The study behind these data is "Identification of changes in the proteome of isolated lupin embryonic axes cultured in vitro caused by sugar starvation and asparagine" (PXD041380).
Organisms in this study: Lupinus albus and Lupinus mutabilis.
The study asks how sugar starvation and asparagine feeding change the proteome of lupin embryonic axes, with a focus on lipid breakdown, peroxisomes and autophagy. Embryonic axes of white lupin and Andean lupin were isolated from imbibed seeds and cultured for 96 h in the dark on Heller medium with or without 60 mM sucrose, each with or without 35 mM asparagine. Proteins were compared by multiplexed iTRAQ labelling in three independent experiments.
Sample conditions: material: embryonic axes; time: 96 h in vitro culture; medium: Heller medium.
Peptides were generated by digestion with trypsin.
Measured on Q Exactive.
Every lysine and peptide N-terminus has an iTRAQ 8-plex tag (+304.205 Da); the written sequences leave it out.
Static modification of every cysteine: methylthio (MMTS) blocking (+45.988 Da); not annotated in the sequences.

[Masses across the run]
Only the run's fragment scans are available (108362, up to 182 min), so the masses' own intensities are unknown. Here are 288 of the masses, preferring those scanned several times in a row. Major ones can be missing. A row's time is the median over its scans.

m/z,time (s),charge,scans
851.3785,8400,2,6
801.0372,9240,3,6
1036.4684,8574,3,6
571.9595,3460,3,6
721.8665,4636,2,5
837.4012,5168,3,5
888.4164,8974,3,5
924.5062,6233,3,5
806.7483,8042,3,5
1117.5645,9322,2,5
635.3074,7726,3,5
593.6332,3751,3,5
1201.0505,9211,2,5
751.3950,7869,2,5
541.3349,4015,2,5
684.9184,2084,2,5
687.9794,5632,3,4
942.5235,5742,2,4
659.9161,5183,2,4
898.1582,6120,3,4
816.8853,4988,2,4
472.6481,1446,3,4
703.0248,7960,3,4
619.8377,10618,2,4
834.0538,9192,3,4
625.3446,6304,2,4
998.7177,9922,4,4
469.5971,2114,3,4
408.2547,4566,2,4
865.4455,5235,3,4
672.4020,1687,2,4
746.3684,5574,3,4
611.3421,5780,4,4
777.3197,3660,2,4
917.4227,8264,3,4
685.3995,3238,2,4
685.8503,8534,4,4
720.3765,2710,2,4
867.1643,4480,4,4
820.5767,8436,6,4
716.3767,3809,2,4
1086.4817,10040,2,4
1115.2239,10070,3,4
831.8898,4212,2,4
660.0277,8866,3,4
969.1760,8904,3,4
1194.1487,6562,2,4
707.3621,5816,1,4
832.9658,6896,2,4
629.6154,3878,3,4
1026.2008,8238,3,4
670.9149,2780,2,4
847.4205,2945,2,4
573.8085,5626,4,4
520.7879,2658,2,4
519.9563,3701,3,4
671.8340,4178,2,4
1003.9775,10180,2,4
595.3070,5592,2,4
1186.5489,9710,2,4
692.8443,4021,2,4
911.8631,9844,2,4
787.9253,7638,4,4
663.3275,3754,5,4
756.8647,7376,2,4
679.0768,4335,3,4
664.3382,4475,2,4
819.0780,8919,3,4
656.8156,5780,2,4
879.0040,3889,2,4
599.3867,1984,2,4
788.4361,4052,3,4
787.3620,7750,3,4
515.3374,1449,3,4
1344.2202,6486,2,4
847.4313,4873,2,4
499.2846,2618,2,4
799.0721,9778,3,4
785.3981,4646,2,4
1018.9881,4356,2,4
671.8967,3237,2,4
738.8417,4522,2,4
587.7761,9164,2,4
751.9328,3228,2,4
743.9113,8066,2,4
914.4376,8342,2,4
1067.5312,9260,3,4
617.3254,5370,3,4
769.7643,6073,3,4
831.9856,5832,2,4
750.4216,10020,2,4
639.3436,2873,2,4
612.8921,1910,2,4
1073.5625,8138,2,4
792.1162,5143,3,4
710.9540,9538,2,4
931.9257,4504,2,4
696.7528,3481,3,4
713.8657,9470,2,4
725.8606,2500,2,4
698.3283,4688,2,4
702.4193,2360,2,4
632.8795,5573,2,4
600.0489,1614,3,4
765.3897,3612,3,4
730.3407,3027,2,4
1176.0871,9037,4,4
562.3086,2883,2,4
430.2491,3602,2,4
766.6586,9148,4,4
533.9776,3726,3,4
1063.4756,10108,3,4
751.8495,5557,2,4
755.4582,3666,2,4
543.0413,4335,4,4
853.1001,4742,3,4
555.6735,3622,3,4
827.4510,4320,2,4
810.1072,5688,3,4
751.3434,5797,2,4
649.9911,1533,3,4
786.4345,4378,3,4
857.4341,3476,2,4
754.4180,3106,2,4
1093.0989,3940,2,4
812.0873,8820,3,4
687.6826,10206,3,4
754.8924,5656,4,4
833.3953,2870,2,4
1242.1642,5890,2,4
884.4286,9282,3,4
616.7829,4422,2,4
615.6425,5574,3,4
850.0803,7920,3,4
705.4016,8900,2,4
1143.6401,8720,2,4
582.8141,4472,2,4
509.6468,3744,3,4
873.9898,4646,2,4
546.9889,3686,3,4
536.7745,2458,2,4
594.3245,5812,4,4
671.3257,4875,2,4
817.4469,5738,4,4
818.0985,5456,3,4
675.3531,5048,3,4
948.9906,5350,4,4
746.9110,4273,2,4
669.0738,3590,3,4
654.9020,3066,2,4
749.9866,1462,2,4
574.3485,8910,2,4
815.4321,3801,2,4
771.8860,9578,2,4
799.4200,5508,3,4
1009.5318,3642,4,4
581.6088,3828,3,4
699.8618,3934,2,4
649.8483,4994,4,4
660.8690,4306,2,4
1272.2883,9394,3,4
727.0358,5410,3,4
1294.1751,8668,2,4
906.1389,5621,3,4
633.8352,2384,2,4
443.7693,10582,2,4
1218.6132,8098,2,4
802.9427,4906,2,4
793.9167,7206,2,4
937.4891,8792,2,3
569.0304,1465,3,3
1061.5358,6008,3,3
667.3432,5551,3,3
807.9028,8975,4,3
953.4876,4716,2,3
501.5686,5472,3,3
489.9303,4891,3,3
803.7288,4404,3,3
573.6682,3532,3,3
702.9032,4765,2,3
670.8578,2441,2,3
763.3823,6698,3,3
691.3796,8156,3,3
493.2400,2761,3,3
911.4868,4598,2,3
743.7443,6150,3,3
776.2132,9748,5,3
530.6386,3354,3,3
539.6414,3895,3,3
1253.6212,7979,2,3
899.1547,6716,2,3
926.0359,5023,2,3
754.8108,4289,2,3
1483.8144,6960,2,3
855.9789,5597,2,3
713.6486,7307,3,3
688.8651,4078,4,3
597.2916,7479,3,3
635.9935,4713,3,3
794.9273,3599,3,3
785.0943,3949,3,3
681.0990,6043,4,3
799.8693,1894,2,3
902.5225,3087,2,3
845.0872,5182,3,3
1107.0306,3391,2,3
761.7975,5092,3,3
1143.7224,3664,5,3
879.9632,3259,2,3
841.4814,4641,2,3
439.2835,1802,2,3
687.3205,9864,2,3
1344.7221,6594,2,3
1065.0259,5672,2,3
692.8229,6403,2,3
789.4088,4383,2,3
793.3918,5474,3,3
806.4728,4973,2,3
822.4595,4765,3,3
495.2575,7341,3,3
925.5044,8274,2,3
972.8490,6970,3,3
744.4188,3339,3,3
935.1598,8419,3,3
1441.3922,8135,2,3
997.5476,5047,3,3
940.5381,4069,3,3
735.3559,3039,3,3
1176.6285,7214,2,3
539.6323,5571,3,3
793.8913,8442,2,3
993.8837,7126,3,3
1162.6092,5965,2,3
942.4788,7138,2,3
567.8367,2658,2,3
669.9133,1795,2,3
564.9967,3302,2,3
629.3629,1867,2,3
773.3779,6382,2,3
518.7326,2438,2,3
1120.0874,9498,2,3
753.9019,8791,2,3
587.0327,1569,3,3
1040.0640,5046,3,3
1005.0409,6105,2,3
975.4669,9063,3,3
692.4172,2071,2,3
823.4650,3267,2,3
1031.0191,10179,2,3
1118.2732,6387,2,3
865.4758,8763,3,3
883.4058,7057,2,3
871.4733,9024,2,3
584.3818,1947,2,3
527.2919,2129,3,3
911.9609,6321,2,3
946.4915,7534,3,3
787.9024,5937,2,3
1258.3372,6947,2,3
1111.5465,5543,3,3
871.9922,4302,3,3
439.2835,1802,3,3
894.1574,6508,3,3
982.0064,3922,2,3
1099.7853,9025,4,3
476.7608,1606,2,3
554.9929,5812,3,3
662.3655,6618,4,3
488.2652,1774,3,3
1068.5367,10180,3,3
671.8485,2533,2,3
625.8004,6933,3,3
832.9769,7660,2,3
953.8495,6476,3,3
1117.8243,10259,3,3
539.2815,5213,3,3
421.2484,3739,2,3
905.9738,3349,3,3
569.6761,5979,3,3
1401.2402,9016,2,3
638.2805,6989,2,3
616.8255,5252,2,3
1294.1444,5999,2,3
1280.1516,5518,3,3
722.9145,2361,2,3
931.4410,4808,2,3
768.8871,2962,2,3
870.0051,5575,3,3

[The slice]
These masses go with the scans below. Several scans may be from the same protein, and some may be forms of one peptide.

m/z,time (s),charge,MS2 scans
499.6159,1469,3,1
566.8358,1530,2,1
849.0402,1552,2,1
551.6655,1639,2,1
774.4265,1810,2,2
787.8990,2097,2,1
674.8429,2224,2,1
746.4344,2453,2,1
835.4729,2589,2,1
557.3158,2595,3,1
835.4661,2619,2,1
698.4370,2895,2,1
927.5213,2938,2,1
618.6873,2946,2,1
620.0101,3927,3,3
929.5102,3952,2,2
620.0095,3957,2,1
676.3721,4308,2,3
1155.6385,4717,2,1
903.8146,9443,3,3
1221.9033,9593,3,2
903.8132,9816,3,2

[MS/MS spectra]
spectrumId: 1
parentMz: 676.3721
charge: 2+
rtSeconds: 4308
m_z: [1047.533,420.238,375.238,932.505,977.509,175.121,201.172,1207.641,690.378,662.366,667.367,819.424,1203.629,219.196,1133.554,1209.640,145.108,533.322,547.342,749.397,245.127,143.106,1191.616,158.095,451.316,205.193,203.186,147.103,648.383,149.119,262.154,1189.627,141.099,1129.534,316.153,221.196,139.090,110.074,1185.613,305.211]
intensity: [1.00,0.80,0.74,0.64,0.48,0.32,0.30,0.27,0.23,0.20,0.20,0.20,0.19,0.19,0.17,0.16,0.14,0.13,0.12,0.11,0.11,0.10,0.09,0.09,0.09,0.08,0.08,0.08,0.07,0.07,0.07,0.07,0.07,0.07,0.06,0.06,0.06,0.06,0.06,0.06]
Assignment: DIESLDLSR
Certainty: 99%
Fragment assignments:
175.121	y1+
262.154	y2+
375.238	y3+
690.378	y6+
819.424	y7+
932.505	y8+
420.238	b1+
533.322	b2+
662.366	b3+
749.397	b4+
977.509	b6+
158.095	y1-NH3+
245.127	y2-NH3+
667.367	parent-H2O++
316.153	internal-SLD
305.211	whole tag

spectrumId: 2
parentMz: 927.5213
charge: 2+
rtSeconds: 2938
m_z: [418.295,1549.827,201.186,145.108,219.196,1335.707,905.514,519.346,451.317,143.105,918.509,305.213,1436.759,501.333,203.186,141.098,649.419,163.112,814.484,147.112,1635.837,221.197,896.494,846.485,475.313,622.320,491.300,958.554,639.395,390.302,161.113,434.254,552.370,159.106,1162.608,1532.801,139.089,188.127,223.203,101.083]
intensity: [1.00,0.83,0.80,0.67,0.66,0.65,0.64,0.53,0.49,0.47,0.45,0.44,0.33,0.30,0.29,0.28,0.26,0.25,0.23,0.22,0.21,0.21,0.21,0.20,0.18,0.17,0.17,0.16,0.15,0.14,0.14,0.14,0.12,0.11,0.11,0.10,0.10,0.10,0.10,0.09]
Assignment: LTPNLDEQSTK
Certainty: 99%
Fragment assignments:
451.317	y1+
552.370	y2+
639.395	y3+
896.494	y5+
1335.707	y9+
1436.759	y10+
418.295	b1+
519.346	b2+
958.554	b6+
501.333	b2-H2O+
390.302	a1+
918.509	parent-H2O++
305.213	whole tag

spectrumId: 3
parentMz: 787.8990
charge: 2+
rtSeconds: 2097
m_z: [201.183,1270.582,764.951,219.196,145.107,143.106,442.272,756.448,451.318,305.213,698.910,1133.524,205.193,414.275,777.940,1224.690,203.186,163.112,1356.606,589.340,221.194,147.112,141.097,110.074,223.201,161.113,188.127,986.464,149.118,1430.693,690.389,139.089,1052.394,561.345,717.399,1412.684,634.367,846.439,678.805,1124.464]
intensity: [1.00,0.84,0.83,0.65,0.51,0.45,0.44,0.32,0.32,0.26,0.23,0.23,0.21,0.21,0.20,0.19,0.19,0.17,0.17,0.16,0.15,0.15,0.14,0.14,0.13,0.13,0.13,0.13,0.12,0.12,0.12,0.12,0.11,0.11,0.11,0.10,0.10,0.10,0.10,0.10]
Assignment: no peptide assigned

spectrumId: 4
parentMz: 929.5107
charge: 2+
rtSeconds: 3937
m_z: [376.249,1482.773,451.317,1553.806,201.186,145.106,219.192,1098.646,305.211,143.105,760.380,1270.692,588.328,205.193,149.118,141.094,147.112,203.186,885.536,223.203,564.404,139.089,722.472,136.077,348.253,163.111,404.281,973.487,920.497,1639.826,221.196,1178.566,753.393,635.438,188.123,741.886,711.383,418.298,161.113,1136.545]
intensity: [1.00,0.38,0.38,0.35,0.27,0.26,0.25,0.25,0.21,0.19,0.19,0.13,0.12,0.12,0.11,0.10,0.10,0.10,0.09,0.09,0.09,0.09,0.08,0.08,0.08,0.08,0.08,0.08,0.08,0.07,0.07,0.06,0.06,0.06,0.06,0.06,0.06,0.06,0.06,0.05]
Assignment: APDGN[Deamidated]GGVYSALK
Certainty: 98%
Fragment assignments:
451.317	y1+
564.404	y2+
635.438	y3+
722.472	y4+
885.536	y5+
1098.646	y8+
1270.692	y10+
1482.773	y12+
741.886	y12++
376.249	b1+
588.328	b3+
760.380	b5+
973.487	b8+
1136.545	b9+
348.253	a1+
920.497	parent-H2O++
136.077	immonium Y
305.211	whole tag

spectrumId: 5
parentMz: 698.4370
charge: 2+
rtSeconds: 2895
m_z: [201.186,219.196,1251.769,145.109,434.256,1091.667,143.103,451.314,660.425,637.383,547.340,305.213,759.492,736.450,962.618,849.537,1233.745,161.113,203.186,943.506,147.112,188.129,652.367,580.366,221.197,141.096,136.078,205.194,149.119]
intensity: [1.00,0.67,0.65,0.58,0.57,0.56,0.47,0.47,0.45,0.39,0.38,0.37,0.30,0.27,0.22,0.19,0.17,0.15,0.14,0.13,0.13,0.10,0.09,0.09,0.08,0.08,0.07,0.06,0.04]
Assignment: EIIVGEK
Certainty: 35%
Competing matches: ELLVGEK (confidence 30%); ELIVGEK (confidence 30%)
Fragment assignments for the first candidate:
451.314	y1+
580.366	y2+
637.383	y3+
736.450	y4+
849.537	y5+
962.618	y6+
434.256	b1+
547.340	b2+
660.425	b3+
759.492	b4+
305.213	whole tag

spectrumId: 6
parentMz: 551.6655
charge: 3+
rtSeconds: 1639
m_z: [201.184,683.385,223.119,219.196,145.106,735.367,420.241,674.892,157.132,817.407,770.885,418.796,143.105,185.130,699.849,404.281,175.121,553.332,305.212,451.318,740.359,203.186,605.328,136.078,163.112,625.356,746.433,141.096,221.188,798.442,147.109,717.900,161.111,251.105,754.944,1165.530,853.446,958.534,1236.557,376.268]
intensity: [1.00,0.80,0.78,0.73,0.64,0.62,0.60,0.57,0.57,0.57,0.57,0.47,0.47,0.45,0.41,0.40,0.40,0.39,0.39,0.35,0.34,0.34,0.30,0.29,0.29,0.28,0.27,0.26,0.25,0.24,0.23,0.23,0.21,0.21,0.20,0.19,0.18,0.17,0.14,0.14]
Assignment: VKPDEVTTR
Certainty: 98%
Fragment assignments:
175.121	y1+
605.328	y5+
817.407	y7+
625.356	y8++
404.281	b1+
418.796	b2++
305.212	whole tag

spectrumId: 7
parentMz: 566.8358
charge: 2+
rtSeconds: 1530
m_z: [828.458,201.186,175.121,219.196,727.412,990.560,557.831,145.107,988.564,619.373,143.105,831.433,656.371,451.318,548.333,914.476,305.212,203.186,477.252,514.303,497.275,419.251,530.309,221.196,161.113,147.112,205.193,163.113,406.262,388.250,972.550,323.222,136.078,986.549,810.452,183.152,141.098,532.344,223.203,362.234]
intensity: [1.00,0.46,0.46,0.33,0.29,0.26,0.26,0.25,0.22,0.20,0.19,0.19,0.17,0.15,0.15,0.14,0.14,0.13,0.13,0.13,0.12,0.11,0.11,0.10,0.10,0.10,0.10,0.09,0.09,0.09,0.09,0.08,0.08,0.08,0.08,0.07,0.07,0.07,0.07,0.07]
Assignment: TAAAPIER
Certainty: 80%
Fragment assignments:
175.121	y1+
514.303	y4+
656.371	y6+
727.412	y7+
406.262	b1+
548.333	b3+
619.373	b4+
497.275	y4-NH3+
557.831	parent-H2O++
305.212	whole tag

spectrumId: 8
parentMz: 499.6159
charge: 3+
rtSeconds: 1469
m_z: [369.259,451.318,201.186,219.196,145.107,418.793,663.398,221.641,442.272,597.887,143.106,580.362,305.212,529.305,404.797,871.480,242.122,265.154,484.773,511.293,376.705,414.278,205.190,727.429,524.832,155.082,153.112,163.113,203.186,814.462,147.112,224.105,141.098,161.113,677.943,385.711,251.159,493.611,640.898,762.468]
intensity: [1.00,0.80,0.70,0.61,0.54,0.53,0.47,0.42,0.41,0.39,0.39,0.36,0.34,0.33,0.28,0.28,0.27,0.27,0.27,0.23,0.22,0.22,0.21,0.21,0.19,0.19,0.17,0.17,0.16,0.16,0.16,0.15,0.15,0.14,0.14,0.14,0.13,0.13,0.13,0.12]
Assignment: HSPGSFEK
Certainty: 99%
Fragment assignments:
451.318	y1+
580.362	y2+
727.429	y3+
814.462	y4+
871.480	y5+
484.773	y6++
442.272	b1+
221.641	b1++
529.305	b2+
265.154	b2++
385.711	b5++
511.293	b2-H2O+
376.705	b5-H2O++
414.278	a1+
493.611	parent-H2O+++
305.212	whole tag

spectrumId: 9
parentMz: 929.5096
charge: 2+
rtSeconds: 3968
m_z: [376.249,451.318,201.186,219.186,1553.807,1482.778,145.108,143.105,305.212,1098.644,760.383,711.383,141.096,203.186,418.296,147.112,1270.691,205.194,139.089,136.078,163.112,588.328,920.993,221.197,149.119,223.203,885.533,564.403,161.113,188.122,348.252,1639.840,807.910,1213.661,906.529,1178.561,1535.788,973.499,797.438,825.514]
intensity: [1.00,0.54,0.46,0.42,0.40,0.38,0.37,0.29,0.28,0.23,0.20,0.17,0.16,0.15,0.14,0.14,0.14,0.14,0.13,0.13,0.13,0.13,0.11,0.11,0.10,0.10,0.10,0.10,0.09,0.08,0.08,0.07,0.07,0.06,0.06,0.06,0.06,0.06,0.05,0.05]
The same precursor as scan 4. Recurring here: scan 4's b5+, b8+, y1+, y2+, y5+, y8+, y10+ and y12+.
Assignment: APDGN[Deamidated]GGVYSALK
Certainty: 99%
Fragment assignments:
451.318	y1+
564.403	y2+
885.533	y5+
1098.644	y8+
1213.661	y9+
1270.691	y10+
1482.778	y12+
376.249	b1+
588.328	b3+
760.383	b5+
973.499	b8+
348.252	a1+
920.993	parent-NH3++
136.078	immonium Y
305.212	whole tag

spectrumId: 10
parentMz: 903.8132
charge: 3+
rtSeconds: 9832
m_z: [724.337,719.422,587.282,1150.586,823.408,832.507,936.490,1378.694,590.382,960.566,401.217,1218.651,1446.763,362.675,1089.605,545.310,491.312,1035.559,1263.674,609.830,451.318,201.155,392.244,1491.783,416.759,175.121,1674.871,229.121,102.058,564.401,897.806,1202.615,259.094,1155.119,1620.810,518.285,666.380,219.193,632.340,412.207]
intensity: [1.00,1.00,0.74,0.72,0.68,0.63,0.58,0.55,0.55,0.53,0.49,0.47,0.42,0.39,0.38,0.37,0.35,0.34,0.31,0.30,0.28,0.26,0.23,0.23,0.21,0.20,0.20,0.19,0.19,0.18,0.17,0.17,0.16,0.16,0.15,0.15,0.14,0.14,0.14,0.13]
Assignment: none found

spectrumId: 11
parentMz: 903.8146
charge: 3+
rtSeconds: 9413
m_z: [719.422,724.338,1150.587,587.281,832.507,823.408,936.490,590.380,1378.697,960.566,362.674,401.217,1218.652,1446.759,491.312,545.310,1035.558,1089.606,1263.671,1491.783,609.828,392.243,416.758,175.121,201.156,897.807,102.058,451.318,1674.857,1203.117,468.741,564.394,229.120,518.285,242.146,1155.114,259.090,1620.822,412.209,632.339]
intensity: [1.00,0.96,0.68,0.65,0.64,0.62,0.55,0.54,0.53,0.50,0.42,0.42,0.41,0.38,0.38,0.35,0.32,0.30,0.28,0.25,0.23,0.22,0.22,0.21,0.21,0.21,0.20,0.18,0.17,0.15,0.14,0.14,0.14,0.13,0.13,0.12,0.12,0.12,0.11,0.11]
Assignment: LVQDDQFIDMM[Oxidation]FQTLLK
Certainty: 50%
Competing matches: LVQDDQFIDM[Oxidation]MFQTLLK (confidence 10%)
Fragment assignments for the first candidate:
564.394	y2+
1150.587	b7+
1263.671	b8+
1378.697	b9+
897.807	parent-H2O+++

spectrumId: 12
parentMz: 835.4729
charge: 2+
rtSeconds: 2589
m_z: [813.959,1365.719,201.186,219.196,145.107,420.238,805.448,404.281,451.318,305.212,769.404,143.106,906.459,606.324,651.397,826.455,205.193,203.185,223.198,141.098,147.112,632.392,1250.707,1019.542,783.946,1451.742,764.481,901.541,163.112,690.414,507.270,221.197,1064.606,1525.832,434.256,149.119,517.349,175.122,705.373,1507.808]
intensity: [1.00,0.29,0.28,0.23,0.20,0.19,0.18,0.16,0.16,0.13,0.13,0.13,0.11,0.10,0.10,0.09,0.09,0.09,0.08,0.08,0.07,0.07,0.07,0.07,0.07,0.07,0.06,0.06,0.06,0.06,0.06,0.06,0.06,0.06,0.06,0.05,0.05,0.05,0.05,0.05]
Assignment: DSVYHLAEK
Certainty: 99%
Fragment assignments:
451.318	y1+
651.397	y3+
764.481	y4+
901.541	y5+
1064.606	y6+
1250.707	y8+
420.238	b1+
507.270	b2+
769.404	b4+
906.459	b5+
1019.542	b6+
826.455	parent-H2O++
305.212	whole tag

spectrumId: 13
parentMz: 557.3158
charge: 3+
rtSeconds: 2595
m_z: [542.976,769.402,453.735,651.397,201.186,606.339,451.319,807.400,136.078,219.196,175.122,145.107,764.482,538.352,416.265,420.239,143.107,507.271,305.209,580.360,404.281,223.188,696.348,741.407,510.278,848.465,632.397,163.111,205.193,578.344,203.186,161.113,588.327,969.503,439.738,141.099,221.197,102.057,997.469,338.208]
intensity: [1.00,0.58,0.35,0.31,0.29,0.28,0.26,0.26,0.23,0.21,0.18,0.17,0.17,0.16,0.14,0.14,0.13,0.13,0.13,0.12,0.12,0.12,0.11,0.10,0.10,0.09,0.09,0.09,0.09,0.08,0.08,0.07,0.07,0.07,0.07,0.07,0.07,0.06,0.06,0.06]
The same neutral mass as scan 12, at another charge and at about the same time. The peaks in common include scan 12's b1+, b2+, b4+, y1+, y3+ and y4+.
Assignment: DSVYHLAEK
Certainty: 99%
Fragment assignments:
451.319	y1+
580.360	y2+
651.397	y3+
764.482	y4+
420.239	b1+
507.271	b2+
606.339	b3+
769.402	b4+
453.735	b5++
510.278	b6++
588.327	b3-H2O+
578.344	a3+
741.407	a4+

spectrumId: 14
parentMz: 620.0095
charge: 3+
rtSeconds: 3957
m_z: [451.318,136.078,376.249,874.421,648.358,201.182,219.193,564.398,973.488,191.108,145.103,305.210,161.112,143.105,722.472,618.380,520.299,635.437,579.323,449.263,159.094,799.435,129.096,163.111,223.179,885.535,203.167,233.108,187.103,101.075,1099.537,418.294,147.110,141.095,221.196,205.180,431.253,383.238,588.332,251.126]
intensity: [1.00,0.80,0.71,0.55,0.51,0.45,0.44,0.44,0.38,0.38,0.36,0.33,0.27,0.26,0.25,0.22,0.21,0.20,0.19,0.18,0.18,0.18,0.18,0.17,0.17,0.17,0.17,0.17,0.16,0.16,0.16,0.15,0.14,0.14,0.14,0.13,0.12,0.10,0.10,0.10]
The same neutral mass as scan 4, at another charge and at about the same time. Recurring here: that scan's b1+, b3+, b8+, y1+, y2+, y3+, y4+ and y5+.
Assignment: APDGN[Deamidated]GGVYSALK
Certainty: 95%
Fragment assignments:
451.318	y1+
564.398	y2+
635.437	y3+
722.472	y4+
885.535	y5+
376.249	b1+
588.332	b3+
874.421	b7+
973.488	b8+
136.078	immonium Y
305.210	whole tag

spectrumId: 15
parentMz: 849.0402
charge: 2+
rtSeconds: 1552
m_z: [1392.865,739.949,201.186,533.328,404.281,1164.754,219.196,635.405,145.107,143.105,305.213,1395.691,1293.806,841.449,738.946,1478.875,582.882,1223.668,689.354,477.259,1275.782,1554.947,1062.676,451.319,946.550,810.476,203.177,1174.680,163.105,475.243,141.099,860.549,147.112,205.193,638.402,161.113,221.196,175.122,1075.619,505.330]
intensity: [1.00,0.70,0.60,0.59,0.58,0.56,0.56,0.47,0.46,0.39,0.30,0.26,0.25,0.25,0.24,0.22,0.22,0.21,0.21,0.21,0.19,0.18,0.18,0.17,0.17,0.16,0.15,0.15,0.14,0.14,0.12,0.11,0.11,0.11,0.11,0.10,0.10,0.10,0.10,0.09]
Assignment: VEPKPSK
Certainty: 90%
Fragment assignments:
451.319	y1+
635.405	y3+
1164.754	y5+
582.882	y5++
1293.806	y6+
404.281	b1+
533.328	b2+
1062.676	b4+
1275.782	y6-H2O+
638.402	y6-H2O++
505.330	a2+
305.213	whole tag

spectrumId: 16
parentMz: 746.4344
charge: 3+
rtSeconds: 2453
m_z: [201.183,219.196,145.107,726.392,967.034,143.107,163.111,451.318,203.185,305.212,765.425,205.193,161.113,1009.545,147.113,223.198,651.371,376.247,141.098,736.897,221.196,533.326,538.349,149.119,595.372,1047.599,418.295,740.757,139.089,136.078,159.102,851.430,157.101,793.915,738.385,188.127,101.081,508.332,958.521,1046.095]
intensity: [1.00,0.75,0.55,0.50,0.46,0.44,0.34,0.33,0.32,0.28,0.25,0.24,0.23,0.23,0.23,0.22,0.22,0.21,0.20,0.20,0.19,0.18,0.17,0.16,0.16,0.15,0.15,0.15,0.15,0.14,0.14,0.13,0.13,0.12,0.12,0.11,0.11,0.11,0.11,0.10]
Assignment: GTYKENVEISGK
Certainty: 80%
Fragment assignments:
451.318	y1+
595.372	y3+
651.371	b6++
765.425	b8++
740.757	parent-NH3+++
305.212	whole tag

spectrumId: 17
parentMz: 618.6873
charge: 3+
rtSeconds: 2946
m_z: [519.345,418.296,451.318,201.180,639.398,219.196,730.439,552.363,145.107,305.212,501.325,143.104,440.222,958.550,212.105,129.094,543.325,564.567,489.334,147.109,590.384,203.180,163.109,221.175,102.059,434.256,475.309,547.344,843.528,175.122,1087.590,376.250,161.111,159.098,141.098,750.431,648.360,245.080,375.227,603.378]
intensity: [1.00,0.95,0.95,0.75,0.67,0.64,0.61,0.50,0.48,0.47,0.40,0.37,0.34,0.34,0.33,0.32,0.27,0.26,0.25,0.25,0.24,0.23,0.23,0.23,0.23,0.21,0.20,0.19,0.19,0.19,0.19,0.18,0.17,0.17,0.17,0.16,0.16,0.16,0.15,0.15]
Same neutral mass as scan 2, in a different charge state and at about the same time. Shared peaks include scan 2's b1+, b2+, b6+, y1+, y2+ and y3+.
Assignment: LTPNLDEQSTK
Certainty: 99%
Fragment assignments:
451.318	y1+
552.363	y2+
639.398	y3+
418.296	b1+
519.345	b2+
730.439	b4+
843.528	b5+
958.550	b6+
1087.590	b7+
750.431	y4-NH3+
375.227	y4-H2O++
305.212	whole tag

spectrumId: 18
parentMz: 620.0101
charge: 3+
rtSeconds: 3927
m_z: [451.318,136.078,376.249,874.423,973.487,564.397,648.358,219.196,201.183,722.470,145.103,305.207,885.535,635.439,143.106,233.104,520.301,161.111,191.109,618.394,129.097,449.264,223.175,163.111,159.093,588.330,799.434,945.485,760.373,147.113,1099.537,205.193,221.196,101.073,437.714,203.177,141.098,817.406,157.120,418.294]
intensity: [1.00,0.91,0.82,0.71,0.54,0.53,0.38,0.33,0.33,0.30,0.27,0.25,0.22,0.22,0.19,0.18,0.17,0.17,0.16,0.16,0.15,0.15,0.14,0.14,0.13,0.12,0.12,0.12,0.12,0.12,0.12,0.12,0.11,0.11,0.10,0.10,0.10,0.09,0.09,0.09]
The same neutral mass as scan 4, in a different charge state and at about the same time. The peaks in common include scan 4's b3+, b5+, b8+, y1+, y2+, y3+, y4+ and y5+.
Assignment: APDGN[Deamidated]GGVYSALK
Certainty: 98%
Fragment assignments:
451.318	y1+
564.397	y2+
635.439	y3+
722.470	y4+
885.535	y5+
376.249	b1+
588.330	b3+
760.373	b5+
817.406	b6+
874.423	b7+
973.487	b8+

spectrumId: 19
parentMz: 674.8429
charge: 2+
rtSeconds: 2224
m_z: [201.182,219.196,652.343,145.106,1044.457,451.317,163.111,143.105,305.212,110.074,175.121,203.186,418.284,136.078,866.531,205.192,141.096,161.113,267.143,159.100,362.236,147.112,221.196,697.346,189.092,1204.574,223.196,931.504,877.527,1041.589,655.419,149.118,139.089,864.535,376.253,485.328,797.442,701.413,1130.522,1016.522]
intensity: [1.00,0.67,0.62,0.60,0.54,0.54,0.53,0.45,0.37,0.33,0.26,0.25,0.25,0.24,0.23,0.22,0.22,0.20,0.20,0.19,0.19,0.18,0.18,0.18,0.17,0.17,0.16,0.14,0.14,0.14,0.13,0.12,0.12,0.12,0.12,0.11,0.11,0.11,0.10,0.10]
Assignment: GYGN[Deamidated]SINYR
Certainty: 45%
Fragment assignments:
175.121	y1+
652.343	y5+
362.236	b1+
697.346	b4+
136.078	immonium Y
305.212	whole tag

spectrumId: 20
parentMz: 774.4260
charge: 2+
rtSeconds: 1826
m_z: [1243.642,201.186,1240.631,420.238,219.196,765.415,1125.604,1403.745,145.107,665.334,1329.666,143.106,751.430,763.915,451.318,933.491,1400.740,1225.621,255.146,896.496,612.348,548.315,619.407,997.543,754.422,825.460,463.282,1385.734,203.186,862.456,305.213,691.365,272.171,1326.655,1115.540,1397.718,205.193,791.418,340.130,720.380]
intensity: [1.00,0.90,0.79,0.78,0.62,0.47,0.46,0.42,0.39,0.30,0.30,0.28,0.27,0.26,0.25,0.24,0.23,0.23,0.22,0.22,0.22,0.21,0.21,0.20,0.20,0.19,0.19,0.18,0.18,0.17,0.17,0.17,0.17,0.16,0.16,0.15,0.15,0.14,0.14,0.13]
Assignment: DRDGYWK
Certainty: 85%
Fragment assignments:
451.318	y1+
420.238	b1+
691.365	b3+
765.415	parent-H2O++
305.213	whole tag

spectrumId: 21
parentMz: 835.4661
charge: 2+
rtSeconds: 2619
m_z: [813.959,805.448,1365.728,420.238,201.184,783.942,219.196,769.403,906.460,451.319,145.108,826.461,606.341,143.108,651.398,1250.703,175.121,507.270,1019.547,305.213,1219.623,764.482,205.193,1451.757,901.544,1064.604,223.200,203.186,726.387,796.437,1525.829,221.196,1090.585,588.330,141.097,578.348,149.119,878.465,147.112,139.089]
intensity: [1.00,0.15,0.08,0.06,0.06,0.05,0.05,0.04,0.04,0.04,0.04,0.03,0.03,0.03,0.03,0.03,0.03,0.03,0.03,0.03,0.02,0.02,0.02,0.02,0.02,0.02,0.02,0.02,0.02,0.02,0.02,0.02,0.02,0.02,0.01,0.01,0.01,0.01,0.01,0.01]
Same neutral mass as scan 13, in a different charge state and at about the same time. Shared peaks include scan 13's b1+, b2+, b3+, b4+, y1+, y3+ and y4+.
Assignment: DSVYHLAEK
Certainty: 90%
Fragment assignments:
451.319	y1+
651.398	y3+
764.482	y4+
901.544	y5+
1064.604	y6+
1250.703	y8+
420.238	b1+
507.270	b2+
606.341	b3+
769.403	b4+
906.460	b5+
1019.547	b6+
1090.585	b7+
1219.623	b8+
588.330	b3-H2O+
578.348	a3+
878.465	a5+
826.461	parent-H2O++
305.213	whole tag

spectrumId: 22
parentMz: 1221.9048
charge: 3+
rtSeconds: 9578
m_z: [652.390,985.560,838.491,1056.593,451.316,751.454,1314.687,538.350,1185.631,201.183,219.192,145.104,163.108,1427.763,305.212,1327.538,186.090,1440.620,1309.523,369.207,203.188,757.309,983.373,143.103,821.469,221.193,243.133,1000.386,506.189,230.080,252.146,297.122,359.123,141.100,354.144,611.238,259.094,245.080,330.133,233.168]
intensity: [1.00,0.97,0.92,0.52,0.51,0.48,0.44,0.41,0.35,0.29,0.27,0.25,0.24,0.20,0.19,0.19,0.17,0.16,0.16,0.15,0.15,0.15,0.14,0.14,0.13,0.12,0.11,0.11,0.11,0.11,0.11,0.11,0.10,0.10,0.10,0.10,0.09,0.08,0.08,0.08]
Assignment: not identified

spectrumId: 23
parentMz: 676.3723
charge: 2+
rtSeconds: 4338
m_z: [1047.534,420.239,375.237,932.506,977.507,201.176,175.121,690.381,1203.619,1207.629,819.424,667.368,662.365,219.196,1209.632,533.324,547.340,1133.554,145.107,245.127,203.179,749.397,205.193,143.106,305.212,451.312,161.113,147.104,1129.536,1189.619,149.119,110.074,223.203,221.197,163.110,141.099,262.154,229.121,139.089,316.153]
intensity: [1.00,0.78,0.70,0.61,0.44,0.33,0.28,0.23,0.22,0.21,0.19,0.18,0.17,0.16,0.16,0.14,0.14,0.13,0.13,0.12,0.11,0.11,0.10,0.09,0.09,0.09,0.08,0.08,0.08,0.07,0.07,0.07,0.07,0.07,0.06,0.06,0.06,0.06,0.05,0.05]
Same precursor as scan 1. The peaks in common include scan 1's b4+, b6+, y1+, y2+, y3+, y6+, y7+ and y8+.
Assignment: DIESLDLSR
Certainty: 99%
Fragment assignments:
175.121	y1+
262.154	y2+
375.237	y3+
690.381	y6+
819.424	y7+
932.506	y8+
420.239	b1+
533.324	b2+
662.365	b3+
749.397	b4+
977.507	b6+
245.127	y2-NH3+
667.368	parent-H2O++
229.121	internal-LD
316.153	internal-SLD
305.212	whole tag

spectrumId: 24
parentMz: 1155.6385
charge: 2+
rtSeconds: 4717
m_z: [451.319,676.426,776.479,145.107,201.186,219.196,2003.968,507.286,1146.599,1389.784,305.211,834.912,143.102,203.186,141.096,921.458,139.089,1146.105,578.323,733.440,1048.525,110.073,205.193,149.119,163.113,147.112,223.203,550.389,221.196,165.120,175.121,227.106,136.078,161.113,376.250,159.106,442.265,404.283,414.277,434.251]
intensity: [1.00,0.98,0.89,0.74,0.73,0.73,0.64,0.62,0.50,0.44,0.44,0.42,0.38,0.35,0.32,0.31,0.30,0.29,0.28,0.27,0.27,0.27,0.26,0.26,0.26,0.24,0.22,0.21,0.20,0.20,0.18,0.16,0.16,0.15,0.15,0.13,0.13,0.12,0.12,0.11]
Assignment: not identified

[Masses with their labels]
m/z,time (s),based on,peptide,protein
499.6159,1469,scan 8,HSPGSFEK,Multiple inositol polyphosphate phosphatase 1 (A0A6A4Q2K7)
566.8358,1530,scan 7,TAAAPIER (uncertain),"ADP/ATP translocase (A0A6A5PHG4), if the peptide is right"
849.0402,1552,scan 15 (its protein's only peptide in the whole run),VEPKPSK,"carotenoid 9,10-dioxygenase (A0A6A4QUM8) (rests on one peptide)"
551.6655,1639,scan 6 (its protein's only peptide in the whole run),VKPDEVTTR,"Probable alanine--tRNA ligase, chloroplastic (A0AAV1XD66) (rests on one peptide)"
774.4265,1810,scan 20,DRDGYWK,ADP/ATP translocase (A0A6A5PHG4)
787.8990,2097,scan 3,unassigned,-
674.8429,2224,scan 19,GYGN[Deamidated]SINYR (only a guess),"Multiple inositol polyphosphate phosphatase 1 (A0A6A4Q2K7), if the peptide is right"
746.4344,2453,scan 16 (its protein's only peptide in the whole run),GTYKENVEISGK (uncertain),"Pectinesterase (A0A6A4PY23), if the peptide is right (rests on one peptide)"
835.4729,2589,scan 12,DSVYHLAEK,UDP-N-acetylglucosamine pyrophosphorylase (A0AAV1XSW8)
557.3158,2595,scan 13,DSVYHLAEK,UDP-N-acetylglucosamine pyrophosphorylase (A0AAV1XSW8)
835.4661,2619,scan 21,DSVYHLAEK,UDP-N-acetylglucosamine pyrophosphorylase (A0AAV1XSW8)
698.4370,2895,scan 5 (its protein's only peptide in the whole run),EIIVGEK (I or L uncertain),Mediator of RNA polymerase II transcription subunit 14 (A0A6A4QS66) (rests on one peptide)
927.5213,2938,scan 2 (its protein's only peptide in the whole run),LTPNLDEQSTK,"Putative mRNA-decapping enzyme subunit 1, PH domain-containing protein (A0A6A4NNJ3) (rests on one peptide)"
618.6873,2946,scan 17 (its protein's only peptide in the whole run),LTPNLDEQSTK,"Putative mRNA-decapping enzyme subunit 1, PH domain-containing protein (A0A6A4NNJ3) (rests on one peptide)"
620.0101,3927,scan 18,APDGN[Deamidated]GGVYSALK,UDP-N-acetylglucosamine pyrophosphorylase (A0AAV1XSW8)
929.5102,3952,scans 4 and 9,APDGN[Deamidated]GGVYSALK,UDP-N-acetylglucosamine pyrophosphorylase (A0AAV1XSW8)
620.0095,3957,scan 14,APDGN[Deamidated]GGVYSALK,UDP-N-acetylglucosamine pyrophosphorylase (A0AAV1XSW8)
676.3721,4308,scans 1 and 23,DIESLDLSR,UDP-N-acetylglucosamine pyrophosphorylase (A0AAV1XSW8)
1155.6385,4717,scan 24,unassigned,-
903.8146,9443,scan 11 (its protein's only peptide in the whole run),LVQDDQFIDMM[Oxidation]FQTLLK (uncertain),"Putative mRNA-decapping enzyme subunit 1, PH domain-containing protein (A0A6A4NNJ3), if the peptide is right (rests on one peptide)"
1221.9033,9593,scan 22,unassigned,-
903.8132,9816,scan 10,unassigned,-

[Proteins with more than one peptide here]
- Scans 1, 4, 9, 12, 13, 14, 18, 21 and 23: 3 peptides of UDP-N-acetylglucosamine pyrophosphorylase (LLUT_LOCUS25829, A0AAV1XSW8, Lupinus luteus). These scans cover residues 56-64, 237-249 and 369-377 of its 493 residues.